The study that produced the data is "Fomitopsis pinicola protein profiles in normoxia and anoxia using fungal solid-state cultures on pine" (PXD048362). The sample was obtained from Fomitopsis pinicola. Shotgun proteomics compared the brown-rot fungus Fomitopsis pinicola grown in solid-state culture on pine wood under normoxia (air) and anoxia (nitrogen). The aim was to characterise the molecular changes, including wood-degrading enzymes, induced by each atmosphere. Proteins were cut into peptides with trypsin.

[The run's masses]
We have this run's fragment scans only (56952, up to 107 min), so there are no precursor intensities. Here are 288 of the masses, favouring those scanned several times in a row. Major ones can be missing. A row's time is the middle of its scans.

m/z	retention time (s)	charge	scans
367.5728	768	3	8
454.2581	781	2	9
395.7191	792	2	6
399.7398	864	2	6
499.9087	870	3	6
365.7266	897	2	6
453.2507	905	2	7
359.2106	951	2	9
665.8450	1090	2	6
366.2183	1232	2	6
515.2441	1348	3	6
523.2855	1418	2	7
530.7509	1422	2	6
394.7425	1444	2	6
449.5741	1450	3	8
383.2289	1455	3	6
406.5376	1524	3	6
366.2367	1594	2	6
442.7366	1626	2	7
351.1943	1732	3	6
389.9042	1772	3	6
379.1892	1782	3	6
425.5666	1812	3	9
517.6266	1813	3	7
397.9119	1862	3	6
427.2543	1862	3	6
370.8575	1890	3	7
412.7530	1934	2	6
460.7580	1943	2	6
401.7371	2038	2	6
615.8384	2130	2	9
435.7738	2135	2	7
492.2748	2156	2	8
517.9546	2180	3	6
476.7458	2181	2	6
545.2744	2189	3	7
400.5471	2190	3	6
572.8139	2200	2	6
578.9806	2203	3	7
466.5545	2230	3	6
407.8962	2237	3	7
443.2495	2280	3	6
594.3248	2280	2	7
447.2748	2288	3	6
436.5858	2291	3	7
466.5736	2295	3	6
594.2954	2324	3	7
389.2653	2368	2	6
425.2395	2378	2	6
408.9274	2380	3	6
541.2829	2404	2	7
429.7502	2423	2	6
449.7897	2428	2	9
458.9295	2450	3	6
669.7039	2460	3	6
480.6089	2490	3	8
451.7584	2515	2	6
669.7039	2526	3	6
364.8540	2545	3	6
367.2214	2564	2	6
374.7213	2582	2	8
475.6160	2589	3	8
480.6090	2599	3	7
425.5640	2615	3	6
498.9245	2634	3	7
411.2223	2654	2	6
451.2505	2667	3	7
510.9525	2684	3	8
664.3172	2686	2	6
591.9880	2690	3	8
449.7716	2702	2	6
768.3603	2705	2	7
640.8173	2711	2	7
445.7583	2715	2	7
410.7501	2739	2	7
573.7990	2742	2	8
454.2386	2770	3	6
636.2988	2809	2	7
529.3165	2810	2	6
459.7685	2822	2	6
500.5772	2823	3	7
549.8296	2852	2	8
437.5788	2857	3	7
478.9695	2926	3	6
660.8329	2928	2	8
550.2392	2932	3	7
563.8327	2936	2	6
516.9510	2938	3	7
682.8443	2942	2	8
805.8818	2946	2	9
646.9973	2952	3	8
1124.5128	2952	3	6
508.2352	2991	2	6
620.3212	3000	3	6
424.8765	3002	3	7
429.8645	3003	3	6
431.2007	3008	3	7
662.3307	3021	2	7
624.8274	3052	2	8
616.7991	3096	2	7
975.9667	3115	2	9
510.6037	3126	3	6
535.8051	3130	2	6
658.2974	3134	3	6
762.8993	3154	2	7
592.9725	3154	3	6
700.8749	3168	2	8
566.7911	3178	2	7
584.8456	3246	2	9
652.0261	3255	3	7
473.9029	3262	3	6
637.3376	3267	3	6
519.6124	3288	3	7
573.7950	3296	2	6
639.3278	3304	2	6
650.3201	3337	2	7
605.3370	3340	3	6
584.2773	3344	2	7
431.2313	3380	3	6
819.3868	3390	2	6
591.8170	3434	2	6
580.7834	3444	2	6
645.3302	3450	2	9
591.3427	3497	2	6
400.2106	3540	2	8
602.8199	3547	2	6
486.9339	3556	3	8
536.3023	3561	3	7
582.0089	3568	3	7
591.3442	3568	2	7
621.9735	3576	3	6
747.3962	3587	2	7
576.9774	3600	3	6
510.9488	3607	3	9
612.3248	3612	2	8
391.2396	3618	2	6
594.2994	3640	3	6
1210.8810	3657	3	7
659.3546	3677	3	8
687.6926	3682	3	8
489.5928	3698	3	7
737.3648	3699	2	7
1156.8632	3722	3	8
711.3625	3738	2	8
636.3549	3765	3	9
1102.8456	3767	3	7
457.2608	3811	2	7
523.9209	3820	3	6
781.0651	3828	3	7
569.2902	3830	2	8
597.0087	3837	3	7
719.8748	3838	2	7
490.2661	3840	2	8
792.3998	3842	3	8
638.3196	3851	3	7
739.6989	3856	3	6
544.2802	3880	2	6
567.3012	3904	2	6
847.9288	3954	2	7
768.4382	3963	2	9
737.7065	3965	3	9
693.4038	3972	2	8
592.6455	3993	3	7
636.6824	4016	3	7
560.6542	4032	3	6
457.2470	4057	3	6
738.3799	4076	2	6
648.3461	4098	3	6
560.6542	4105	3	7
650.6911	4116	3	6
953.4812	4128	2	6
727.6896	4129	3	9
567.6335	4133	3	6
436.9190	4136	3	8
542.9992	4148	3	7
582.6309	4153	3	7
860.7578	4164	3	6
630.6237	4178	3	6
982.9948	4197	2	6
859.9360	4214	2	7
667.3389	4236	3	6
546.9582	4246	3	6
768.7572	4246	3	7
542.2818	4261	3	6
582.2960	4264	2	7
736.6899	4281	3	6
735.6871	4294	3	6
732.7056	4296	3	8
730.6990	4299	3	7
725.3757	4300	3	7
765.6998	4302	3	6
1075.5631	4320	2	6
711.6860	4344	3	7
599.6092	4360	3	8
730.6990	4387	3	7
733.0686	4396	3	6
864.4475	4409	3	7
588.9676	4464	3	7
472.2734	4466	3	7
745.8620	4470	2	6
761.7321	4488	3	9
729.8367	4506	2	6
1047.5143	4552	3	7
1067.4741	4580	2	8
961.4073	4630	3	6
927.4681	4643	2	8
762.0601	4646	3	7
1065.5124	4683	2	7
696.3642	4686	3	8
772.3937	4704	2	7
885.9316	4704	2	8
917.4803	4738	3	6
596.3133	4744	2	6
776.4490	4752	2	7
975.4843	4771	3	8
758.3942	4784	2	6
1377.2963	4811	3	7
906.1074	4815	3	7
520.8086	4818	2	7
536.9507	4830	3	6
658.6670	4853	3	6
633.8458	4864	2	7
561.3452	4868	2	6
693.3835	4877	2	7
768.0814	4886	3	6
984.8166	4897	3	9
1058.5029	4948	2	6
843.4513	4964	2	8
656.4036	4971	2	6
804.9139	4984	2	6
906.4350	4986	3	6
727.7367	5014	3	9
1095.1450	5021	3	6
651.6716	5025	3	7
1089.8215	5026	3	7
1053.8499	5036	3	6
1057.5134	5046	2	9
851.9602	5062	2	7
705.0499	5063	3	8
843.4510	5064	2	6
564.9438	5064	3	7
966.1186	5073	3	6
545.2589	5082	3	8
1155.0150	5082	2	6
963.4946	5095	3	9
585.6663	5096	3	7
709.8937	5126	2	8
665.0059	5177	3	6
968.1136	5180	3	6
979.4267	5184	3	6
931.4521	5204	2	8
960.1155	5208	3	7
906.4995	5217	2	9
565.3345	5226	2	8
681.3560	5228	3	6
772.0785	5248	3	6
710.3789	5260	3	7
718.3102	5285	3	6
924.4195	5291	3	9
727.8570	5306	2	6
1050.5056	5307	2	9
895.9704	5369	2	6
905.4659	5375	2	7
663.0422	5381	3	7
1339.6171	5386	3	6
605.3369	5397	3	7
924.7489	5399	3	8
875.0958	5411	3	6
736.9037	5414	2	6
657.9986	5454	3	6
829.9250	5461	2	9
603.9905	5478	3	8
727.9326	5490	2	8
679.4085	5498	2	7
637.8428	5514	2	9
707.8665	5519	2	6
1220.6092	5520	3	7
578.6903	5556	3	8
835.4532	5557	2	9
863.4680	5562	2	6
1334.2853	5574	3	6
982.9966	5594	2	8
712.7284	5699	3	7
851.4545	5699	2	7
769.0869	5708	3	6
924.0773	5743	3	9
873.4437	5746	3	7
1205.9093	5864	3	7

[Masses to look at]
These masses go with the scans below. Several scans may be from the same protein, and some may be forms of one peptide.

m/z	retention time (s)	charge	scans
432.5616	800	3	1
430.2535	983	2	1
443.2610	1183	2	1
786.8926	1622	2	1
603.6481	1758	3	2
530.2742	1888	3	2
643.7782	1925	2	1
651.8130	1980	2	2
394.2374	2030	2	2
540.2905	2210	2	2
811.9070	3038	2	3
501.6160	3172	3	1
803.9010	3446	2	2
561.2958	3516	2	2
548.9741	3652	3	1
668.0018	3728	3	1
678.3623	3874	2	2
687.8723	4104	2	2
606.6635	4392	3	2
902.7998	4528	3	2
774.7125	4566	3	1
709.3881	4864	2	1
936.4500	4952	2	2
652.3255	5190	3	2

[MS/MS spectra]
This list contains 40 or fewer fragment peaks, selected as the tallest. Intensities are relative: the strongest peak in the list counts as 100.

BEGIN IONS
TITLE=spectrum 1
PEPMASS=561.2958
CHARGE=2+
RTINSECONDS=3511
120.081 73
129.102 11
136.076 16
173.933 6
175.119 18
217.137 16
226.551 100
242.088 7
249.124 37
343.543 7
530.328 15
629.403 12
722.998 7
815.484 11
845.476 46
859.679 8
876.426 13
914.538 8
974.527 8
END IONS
Assigned peaks:
  175.119 y_1
  530.328 y_4
  629.403 y_5
  845.476 y_7
  974.527 y_8
  249.124 a_2
  120.081 immonium F
Call: FESEVLELR 0.99
Source protein: GB1/RHD3-type G domain-containing protein (SEY1, S8G2Q9, Fomitopsis schrenkii)

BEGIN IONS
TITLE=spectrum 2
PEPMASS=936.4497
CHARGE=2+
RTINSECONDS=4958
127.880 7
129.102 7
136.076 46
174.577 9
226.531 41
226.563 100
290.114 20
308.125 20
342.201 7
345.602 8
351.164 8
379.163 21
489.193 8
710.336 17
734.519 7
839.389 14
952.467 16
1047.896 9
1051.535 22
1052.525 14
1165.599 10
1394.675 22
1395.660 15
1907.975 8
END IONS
Assigned peaks:
  710.336 y_6
  839.389 y_7
  952.467 y_8
  1051.535 y_9
  1394.675 y_12
  308.125 b_3
  379.163 b_4
  129.102 y_1-H2O
  290.114 b_3-H2O
  342.201 int VLE
  136.076 immonium Y
Call: GSYAVDDIVLETEFEGK 0.90
Source protein: V-type proton ATPase catalytic subunit A (FOMPIDRAFT_148267, S8FXR3, Fomitopsis schrenkii)

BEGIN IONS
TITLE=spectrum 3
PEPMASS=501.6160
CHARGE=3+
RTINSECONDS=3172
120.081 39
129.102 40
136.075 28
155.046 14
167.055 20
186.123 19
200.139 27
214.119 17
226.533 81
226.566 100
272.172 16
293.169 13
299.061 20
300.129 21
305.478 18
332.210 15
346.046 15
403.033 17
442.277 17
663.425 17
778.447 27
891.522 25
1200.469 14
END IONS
Assigned peaks:
  663.425 y_6
  332.210 y_6++
  778.447 y_7
  891.522 y_8
  300.129 b_3
  129.102 y_1-H2O
  155.046 b_2-NH3
  120.081 immonium F
Call: GNQVNVIDFGLAKK 0.90
Source protein: non-specific serine/threonine protein kinase (DAEQUDRAFT_762152, A0A165TC32, Daedalea quercina)

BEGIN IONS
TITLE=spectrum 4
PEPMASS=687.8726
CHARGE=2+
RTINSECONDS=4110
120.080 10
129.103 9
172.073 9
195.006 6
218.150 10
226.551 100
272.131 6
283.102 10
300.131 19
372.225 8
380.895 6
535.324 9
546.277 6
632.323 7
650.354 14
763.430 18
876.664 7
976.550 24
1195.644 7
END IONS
Relative to scan 3, this peptide measures about 128.10 Da lighter. Shared peaks include scan 3's b_3. Moved by the same mass: scan 3's y_6 to 535.324 (y_5 here), y_7 to 650.354 (y_6 here), y_8 to 763.430 (y_7 here).
Assigned peaks:
  218.150 y_2
  535.324 y_5
  650.354 y_6
  763.430 y_7
  976.550 y_9
  172.073 b_2
  300.131 b_3
  129.103 y_1-H2O
  283.102 b_3-NH3
  120.080 immonium F
Call: GNQVNVIDFGLAK 0.99
Source protein: non-specific serine/threonine protein kinase (DAEQUDRAFT_762152, A0A165TC32, Daedalea quercina)

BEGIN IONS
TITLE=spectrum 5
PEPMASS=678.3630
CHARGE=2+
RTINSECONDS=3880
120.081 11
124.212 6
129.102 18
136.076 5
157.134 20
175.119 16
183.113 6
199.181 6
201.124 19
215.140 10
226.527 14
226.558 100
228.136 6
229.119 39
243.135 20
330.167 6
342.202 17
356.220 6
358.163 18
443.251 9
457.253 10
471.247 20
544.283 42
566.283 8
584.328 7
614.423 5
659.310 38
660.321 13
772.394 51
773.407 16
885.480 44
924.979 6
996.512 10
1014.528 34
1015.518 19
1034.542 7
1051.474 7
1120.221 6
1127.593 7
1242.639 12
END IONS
Assigned peaks:
  175.119 y_1
  457.253 y_4
  544.283 y_5
  659.310 y_6
  772.394 y_7
  885.480 y_8
  443.251 y_8++
  1014.528 y_9
  1127.593 y_10
  1242.639 y_11
  229.119 b_2
  342.202 b_3
  471.247 b_4
  584.328 b_5
  996.512 y_9-H2O
  201.124 a_2
  215.140 int IE-CO
  243.135 int IE
  356.220 int IEI
  358.163 int DIE
Call: IDIEIIDSGPQR 0.99
Source protein: GOLD domain-containing protein (FOMPIDRAFT_1160641, S8EFY7, Fomitopsis schrenkii)

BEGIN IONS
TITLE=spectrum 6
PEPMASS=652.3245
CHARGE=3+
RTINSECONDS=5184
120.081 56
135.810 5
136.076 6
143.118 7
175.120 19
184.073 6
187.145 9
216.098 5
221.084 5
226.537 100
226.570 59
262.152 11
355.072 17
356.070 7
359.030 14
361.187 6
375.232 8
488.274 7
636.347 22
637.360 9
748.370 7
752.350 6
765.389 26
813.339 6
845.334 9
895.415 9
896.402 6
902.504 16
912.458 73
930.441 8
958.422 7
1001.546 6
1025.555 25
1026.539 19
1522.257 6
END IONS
Assigned peaks:
  175.120 y_1
  262.152 y_2
  375.232 y_3
  636.347 y_5
  765.389 y_6
  912.458 y_7
  1025.555 y_8
  930.441 b_11
  748.370 y_6-NH3
  813.339 b_10-H2O
  120.081 immonium F
Call: GNGGSGTVSNVLFENFISR 0.90
Source protein: Pectate lyase superfamily protein domain-containing protein (FOMPIDRAFT_131096, S8DW34, Fomitopsis schrenkii)

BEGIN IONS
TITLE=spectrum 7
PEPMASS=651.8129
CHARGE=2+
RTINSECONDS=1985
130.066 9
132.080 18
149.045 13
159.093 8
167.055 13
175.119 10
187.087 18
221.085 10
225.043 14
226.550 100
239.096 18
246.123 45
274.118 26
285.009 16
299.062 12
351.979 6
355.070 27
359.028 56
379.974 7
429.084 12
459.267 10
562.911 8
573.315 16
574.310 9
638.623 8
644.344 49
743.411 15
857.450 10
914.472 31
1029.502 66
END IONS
Assigned peaks:
  175.119 y_1
  459.267 y_4
  573.315 y_5
  644.344 y_6
  743.411 y_7
  857.450 y_8
  914.472 y_9
  1029.502 y_10
  274.118 b_2
  246.123 a_2
  159.093 immonium W
Call: SWDGNVANGVQR 0.99
Source protein: Pectate lyase superfamily protein domain-containing protein (FOMPIDRAFT_131096, S8DW34, Fomitopsis schrenkii)

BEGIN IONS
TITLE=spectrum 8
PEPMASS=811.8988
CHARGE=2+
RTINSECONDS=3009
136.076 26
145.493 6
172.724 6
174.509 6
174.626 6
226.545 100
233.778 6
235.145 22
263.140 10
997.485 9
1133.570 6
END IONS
Assigned peaks:
  997.485 y_9
  263.140 b_2
  235.145 a_2
  136.076 immonium Y
Call: YVYTVGGNQAYM(+15.99)IK 0.60
Source protein: Pectate lyase superfamily protein domain-containing protein (FOMPIDRAFT_131096, S8DW34, Fomitopsis schrenkii), if the peptide is right

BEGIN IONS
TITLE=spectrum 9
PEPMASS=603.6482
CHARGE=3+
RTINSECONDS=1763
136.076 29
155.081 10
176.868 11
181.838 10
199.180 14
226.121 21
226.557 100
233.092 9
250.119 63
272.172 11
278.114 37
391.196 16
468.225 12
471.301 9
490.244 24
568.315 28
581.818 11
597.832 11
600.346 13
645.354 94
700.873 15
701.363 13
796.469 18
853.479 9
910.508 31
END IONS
Assigned peaks:
  272.172 y_2
  471.301 y_4
  600.346 y_5
  796.469 y_7
  853.479 y_8
  910.508 y_9
  568.315 y_11++
  645.354 y_13++
  278.114 b_2
  391.196 b_3
  700.873 y_14-H2O++
  701.363 y_14-NH3++
  250.119 a_2
  155.081 int PG
  226.121 int PQ
  136.076 immonium Y
Call: NYIEPGPQGGPVEAKPR 0.99
Source protein: GOLD domain-containing protein (FOMPIDRAFT_1160641, S8EFY7, Fomitopsis schrenkii)

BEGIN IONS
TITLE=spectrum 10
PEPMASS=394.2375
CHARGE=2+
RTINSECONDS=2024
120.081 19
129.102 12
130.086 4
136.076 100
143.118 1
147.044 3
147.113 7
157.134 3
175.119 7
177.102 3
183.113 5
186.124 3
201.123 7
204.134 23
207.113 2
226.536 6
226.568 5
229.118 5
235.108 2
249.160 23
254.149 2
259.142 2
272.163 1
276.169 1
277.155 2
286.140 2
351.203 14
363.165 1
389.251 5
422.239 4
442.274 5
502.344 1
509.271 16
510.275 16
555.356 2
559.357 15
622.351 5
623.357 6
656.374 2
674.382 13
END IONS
Assigned peaks:
  175.119 y_1
  276.169 y_2
  389.251 y_3
  559.357 y_5
  674.382 y_6
  229.118 b_2
  286.140 b_3
  259.142 y_2-NH3
  656.374 y_6-H2O
  201.123 a_2
Call: LDGLITR 0.95
Source protein: Pectate lyase superfamily protein domain-containing protein (FOMPIDRAFT_131096, S8DW34, Fomitopsis schrenkii)

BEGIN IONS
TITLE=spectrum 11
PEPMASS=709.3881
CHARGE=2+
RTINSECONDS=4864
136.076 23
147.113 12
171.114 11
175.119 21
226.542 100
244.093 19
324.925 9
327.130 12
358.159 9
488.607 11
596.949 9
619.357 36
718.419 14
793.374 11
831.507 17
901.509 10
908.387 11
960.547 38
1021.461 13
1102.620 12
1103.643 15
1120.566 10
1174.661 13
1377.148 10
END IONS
Assigned peaks:
  175.119 y_1
  619.357 y_5
  718.419 y_6
  831.507 y_7
  960.547 y_8
  1174.661 y_10
  244.093 b_2
  327.130 b_3-H2O
  136.076 immonium Y
Call: DQTLELVPIYAR 0.99
Source protein: GB1/RHD3-type G domain-containing protein (SEY1, S8G2Q9, Fomitopsis schrenkii)

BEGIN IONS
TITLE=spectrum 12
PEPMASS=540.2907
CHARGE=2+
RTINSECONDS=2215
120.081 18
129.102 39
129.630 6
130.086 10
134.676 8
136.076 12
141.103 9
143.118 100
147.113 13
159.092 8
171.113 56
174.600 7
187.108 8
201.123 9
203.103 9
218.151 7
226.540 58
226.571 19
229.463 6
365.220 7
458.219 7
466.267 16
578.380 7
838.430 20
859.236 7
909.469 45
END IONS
Assigned peaks:
  147.113 y_1
  218.151 y_2
  365.220 y_3
  466.267 y_4
  838.430 y_8
  909.469 y_9
  171.113 b_2
  129.102 y_1-H2O
  130.086 y_1-NH3
  201.123 y_2-NH3
  143.118 a_2
  120.081 immonium F
Call: AVASGDITFAK 0.95
Source protein: V-type proton ATPase catalytic subunit A (FOMPIDRAFT_148267, S8FXR3, Fomitopsis schrenkii)

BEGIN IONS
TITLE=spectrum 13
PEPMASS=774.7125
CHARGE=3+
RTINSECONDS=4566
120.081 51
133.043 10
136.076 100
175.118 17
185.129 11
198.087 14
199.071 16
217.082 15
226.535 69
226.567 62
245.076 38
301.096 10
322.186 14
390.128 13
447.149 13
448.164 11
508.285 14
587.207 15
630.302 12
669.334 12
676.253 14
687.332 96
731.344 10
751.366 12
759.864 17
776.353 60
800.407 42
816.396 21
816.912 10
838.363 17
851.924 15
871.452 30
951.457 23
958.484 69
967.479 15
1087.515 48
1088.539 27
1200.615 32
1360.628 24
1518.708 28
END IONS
Assigned peaks:
  967.479 y_8
  800.407 y_14++
  838.363 b_9
  951.457 b_10
  1518.708 b_15
  759.864 b_15++
  669.334 b_14-H2O++
  120.081 immonium F
  136.076 immonium Y
Call: VGDHISGGDIFGTVYENSLVDK 0.60
Source protein: V-type proton ATPase catalytic subunit A (FOMPIDRAFT_148267, S8FXR3, Fomitopsis schrenkii), if the peptide is right
Apparently also in the isolation window: EDYGSAALGTC(+57.02)LESAIGGNHFR [z=3] - y_1 175.118, b_2 245.076, y_2 322.186, y_6 687.332, y_8 871.452, y_9 958.484, y_11 1200.615

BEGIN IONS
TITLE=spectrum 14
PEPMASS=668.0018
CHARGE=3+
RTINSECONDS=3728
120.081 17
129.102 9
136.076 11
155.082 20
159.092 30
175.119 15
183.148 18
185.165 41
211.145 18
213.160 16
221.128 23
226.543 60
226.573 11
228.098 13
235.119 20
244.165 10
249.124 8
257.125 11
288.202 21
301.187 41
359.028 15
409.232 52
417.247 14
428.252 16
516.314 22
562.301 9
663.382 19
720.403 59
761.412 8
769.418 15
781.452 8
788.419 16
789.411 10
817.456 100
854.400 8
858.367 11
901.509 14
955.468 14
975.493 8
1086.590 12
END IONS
Assigned peaks:
  175.119 y_1
  288.202 y_2
  417.247 y_3
  516.314 y_4
  663.382 y_5
  720.403 y_6
  817.456 y_7
  409.232 y_7++
  213.160 b_2
  562.301 b_5
  854.400 b_7
  185.165 a_2
  155.082 int PG
  235.119 int PH
  120.081 immonium F
  136.076 immonium Y
Call: VLDPHYETTEPGFVELR 0.99
Source protein: V-type proton ATPase catalytic subunit A (FOMPIDRAFT_148267, S8FXR3, Fomitopsis schrenkii)

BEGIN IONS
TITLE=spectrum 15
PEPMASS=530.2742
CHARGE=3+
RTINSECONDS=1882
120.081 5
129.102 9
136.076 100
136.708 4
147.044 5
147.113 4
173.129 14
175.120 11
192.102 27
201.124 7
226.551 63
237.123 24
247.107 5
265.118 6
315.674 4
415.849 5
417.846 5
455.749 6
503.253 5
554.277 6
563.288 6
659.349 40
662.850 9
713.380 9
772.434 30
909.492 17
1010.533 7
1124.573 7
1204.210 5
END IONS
Assigned peaks:
  175.120 y_1
  503.253 y_4
  659.349 y_6
  772.434 y_7
  909.492 y_8
  1010.533 y_9
  1124.573 y_10
  662.850 y_12++
  713.380 y_13++
  265.118 b_2
  554.277 y_10-NH3++
  247.107 b_2-H2O
  237.123 a_2
  173.129 int SI-CO
  201.124 int SI
  136.076 immonium Y
Call: YTSINTHLGVEQAR 0.99
Source protein: non-specific serine/threonine protein kinase (DAEQUDRAFT_762152, A0A165TC32, Daedalea quercina)

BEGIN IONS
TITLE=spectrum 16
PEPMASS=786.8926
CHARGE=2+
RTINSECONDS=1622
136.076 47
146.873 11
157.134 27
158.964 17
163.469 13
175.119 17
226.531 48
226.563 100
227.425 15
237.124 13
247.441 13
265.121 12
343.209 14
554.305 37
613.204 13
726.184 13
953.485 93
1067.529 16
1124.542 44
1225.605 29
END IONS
Assigned peaks:
  175.119 y_1
  343.209 y_3
  554.305 y_5
  953.485 y_9
  1067.529 y_10
  1124.542 y_11
  1225.605 y_12
  157.134 a_2
  237.124 int YT-CO
  265.121 int YT
  136.076 immonium Y
Call: ALYTGNPSSQPNPAR 0.99
Source protein: Glyoxylate reductase (FOMPIDRAFT_48306, S8DSH8, Fomitopsis schrenkii)

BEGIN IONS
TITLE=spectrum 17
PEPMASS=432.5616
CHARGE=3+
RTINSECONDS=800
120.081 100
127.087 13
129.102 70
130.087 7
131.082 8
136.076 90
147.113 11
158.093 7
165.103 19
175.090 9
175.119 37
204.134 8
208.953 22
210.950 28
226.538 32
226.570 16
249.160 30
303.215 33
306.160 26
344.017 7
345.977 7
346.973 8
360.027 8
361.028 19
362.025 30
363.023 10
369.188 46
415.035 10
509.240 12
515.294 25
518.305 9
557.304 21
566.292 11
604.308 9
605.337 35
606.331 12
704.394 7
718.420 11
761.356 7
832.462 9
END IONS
Assigned peaks:
  175.119 y_1
  303.215 y_2
  518.305 y_4
  605.337 y_5
  718.420 y_6
  832.462 y_7
  158.093 y_1-NH3
  566.292 y_10-NH3++
  120.081 immonium F
Call: FQSTNISTNKR 0.99
Source protein: GOLD domain-containing protein (FOMPIDRAFT_1160641, S8EFY7, Fomitopsis schrenkii)

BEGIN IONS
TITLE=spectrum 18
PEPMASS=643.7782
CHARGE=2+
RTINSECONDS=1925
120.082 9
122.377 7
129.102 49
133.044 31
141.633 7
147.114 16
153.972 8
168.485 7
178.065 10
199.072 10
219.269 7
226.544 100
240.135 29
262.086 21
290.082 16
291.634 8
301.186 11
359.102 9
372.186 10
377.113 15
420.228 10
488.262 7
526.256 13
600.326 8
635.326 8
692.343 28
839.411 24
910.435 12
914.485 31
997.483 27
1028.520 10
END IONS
Assigned peaks:
  147.114 y_1
  420.228 y_3
  635.326 y_6
  692.343 y_7
  839.411 y_8
  997.483 y_10
  290.082 b_2
  377.113 b_3
  129.102 y_1-H2O
  359.102 b_3-H2O
  133.044 a_1
  262.086 a_2
  120.082 immonium F
Call: C(+57.02)ESAFGSGAC(+57.02)LK 0.99
Source protein: Pectate lyase superfamily protein domain-containing protein (FOMPIDRAFT_131096, S8DW34, Fomitopsis schrenkii)

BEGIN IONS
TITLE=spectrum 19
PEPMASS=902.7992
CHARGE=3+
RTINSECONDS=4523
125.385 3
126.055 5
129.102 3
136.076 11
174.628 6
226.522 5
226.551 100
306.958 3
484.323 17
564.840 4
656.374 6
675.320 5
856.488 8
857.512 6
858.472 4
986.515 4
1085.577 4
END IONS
Assigned peaks:
  484.323 y_4
  656.374 y_6
  856.488 y_8
  986.515 b_9
  1085.577 b_10
  136.076 immonium Y
Call: IDADKTTIQVYEETSGVTVGDPVLR 0.90
Source protein: V-type proton ATPase catalytic subunit A (FOMPIDRAFT_148267, S8FXR3, Fomitopsis schrenkii)

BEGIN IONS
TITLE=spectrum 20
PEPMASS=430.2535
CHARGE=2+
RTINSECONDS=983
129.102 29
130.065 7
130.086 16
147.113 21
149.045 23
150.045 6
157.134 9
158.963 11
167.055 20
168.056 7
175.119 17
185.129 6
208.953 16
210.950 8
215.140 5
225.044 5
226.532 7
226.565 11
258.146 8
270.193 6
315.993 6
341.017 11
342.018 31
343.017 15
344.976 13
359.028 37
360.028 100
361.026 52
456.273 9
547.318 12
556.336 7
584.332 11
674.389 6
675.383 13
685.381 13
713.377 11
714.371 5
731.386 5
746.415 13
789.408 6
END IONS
Assigned peaks:
  175.119 y_1
  547.318 y_5
  675.383 y_6
  746.415 y_7
  185.129 b_2
  685.381 b_7
  157.134 a_2
Call: IAQSTLAR 0.90
Source protein: Glyoxylate reductase (FOMPIDRAFT_48306, S8DSH8, Fomitopsis schrenkii)

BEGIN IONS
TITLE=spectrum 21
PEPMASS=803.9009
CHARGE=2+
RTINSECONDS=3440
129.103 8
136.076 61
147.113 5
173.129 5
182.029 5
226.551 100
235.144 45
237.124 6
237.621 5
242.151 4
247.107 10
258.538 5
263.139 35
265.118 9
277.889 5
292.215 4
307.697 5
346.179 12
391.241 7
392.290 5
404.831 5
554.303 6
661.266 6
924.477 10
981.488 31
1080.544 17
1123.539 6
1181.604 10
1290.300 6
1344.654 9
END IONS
Assigned peaks:
  147.113 y_1
  391.241 y_3
  554.303 y_4
  924.477 y_8
  981.488 y_9
  1080.544 y_10
  1181.604 y_11
  1344.654 y_12
  263.139 b_2
  129.103 y_1-H2O
  235.144 a_2
  237.124 int YT-CO
  247.107 int YT-H2O
  265.118 int YT
  136.076 immonium Y
Call: YVYTVGGNQAYMIK 0.99
Source protein: Pectate lyase superfamily protein domain-containing protein (FOMPIDRAFT_131096, S8DW34, Fomitopsis schrenkii)

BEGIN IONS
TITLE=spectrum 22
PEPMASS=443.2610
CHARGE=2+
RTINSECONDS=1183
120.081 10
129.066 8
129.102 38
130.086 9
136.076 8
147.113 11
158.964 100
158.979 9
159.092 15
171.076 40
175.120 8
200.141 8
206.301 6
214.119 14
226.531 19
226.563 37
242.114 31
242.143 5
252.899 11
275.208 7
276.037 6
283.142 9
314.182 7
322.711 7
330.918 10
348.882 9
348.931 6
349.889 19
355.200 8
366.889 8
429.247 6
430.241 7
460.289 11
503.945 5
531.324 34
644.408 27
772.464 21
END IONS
Assigned peaks:
  147.113 y_1
  275.208 y_2
  460.289 y_4
  531.324 y_5
  644.408 y_6
  322.711 y_6++
  772.464 y_8
  171.076 b_2
  242.114 b_3
  355.200 b_4
  129.102 y_1-H2O
  130.086 y_1-NH3
  214.119 a_3
  314.182 int NAK
Call: (+42.01)-AGALANAKK 0.99
Source protein: V-type proton ATPase catalytic subunit A (FOMPIDRAFT_148267, S8FXR3, Fomitopsis schrenkii)

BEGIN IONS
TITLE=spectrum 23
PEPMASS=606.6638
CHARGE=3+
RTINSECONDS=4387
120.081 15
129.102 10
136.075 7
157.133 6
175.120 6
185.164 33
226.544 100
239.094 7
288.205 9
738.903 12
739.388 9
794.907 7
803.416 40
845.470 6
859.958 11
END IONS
Assigned peaks:
  175.120 y_1
  288.205 y_2
  845.470 y_7
  738.903 y_12++
  803.416 y_13++
  859.958 y_14++
  794.907 y_13-NH3++
  185.164 a_2
  120.081 immonium F
Call: VLEAQRFESEVLELR 0.90
Source protein: GB1/RHD3-type G domain-containing protein (SEY1, S8G2Q9, Fomitopsis schrenkii)

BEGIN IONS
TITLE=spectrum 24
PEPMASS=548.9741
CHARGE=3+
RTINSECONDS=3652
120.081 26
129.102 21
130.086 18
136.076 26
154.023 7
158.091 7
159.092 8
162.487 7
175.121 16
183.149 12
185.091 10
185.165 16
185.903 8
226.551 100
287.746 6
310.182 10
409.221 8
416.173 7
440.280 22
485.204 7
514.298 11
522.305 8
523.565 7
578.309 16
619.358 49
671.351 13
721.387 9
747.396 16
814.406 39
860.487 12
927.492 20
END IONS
Assigned peaks:
  175.121 y_1
  409.221 y_3
  522.305 y_4
  619.358 y_5
  310.182 y_5++
  814.406 b_7
  927.492 b_8
  158.091 y_1-NH3
  136.076 immonium Y
Call: ARDQTLELVPIYAR 0.90
Source protein: GB1/RHD3-type G domain-containing protein (SEY1, S8G2Q9, Fomitopsis schrenkii)

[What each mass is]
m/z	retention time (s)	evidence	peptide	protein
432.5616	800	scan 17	FQSTNISTNKR	GOLD domain-containing protein (S8EFY7)
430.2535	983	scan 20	IAQSTLAR	Glyoxylate reductase (S8DSH8)
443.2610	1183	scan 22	(+42.01)-AGALANAKK	V-type proton ATPase catalytic subunit A (S8FXR3)
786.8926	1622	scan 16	ALYTGNPSSQPNPAR	Glyoxylate reductase (S8DSH8)
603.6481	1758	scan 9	NYIEPGPQGGPVEAKPR	GOLD domain-containing protein (S8EFY7)
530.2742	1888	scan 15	YTSINTHLGVEQAR	non-specific serine/threonine protein kinase (A0A165TC32)
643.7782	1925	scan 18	C(+57.02)ESAFGSGAC(+57.02)LK	Pectate lyase superfamily protein domain-containing protein (S8DW34)
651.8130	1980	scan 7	SWDGNVANGVQR	Pectate lyase superfamily protein domain-containing protein (S8DW34)
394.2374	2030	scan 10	LDGLITR	Pectate lyase superfamily protein domain-containing protein (S8DW34)
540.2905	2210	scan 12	AVASGDITFAK	V-type proton ATPase catalytic subunit A (S8FXR3)
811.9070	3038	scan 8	YVYTVGGNQAYM(+15.99)IK (uncertain)	Pectate lyase superfamily protein domain-containing protein (S8DW34), if the peptide is right
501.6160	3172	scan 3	GNQVNVIDFGLAKK	non-specific serine/threonine protein kinase (A0A165TC32)
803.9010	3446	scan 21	YVYTVGGNQAYMIK	Pectate lyase superfamily protein domain-containing protein (S8DW34)
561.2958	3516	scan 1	FESEVLELR	SEY1
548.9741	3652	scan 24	ARDQTLELVPIYAR	SEY1
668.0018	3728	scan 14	VLDPHYETTEPGFVELR	V-type proton ATPase catalytic subunit A (S8FXR3)
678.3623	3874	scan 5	IDIEIIDSGPQR	GOLD domain-containing protein (S8EFY7)
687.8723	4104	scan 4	GNQVNVIDFGLAK	non-specific serine/threonine protein kinase (A0A165TC32)
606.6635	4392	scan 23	VLEAQRFESEVLELR	SEY1
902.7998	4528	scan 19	IDADKTTIQVYEETSGVTVGDPVLR	V-type proton ATPase catalytic subunit A (S8FXR3)
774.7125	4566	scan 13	VGDHISGGDIFGTVYENSLVDK (uncertain)	V-type proton ATPase catalytic subunit A (S8FXR3), if the peptide is right
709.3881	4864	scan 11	DQTLELVPIYAR	SEY1
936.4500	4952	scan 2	GSYAVDDIVLETEFEGK	V-type proton ATPase catalytic subunit A (S8FXR3)
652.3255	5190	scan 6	GNGGSGTVSNVLFENFISR	Pectate lyase superfamily protein domain-containing protein (S8DW34)

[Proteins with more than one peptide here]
- Scans 1, 11, 23 and 24: 4 peptides of GB1/RHD3-type G domain-containing protein (SEY1, S8G2Q9, Fomitopsis schrenkii). These scans cover residues 236-250 and 595-608 of its 779 residues.
- Scans 2, 12, 14, 19 and 22: 5 peptides of V-type proton ATPase catalytic subunit A (FOMPIDRAFT_148267, S8FXR3, Fomitopsis schrenkii). These scans cover residues 2-10, 63-87, 189-205, 466-482 and 560-570 of its 617 residues. Scan 13 may belong here too.
- Scans 3, 4 and 15: 3 peptides of non-specific serine/threonine protein kinase (DAEQUDRAFT_762152, A0A165TC32, Daedalea quercina). These scans cover residues 150-163 and 187-200 of its 361 residues.
- Scans 5, 9 and 17: 3 peptides of GOLD domain-containing protein (FOMPIDRAFT_1160641, S8EFY7, Fomitopsis schrenkii). These scans cover residues 72-83, 114-130 and 187-197 of its 231 residues.
- Scans 6, 7, 10, 18 and 21: 5 peptides of Pectate lyase superfamily protein domain-containing protein (FOMPIDRAFT_131096, S8DW34, Fomitopsis schrenkii). These scans cover residues 100-106, 259-291, 323-334 and 368-379 of its 443 residues. Scan 8 may belong here too.
- Scans 16 and 20: 2 peptides of Glyoxylate reductase (FOMPIDRAFT_48306, S8DSH8, Fomitopsis schrenkii). These scans cover residues 160-167 and 176-190 of its 340 residues.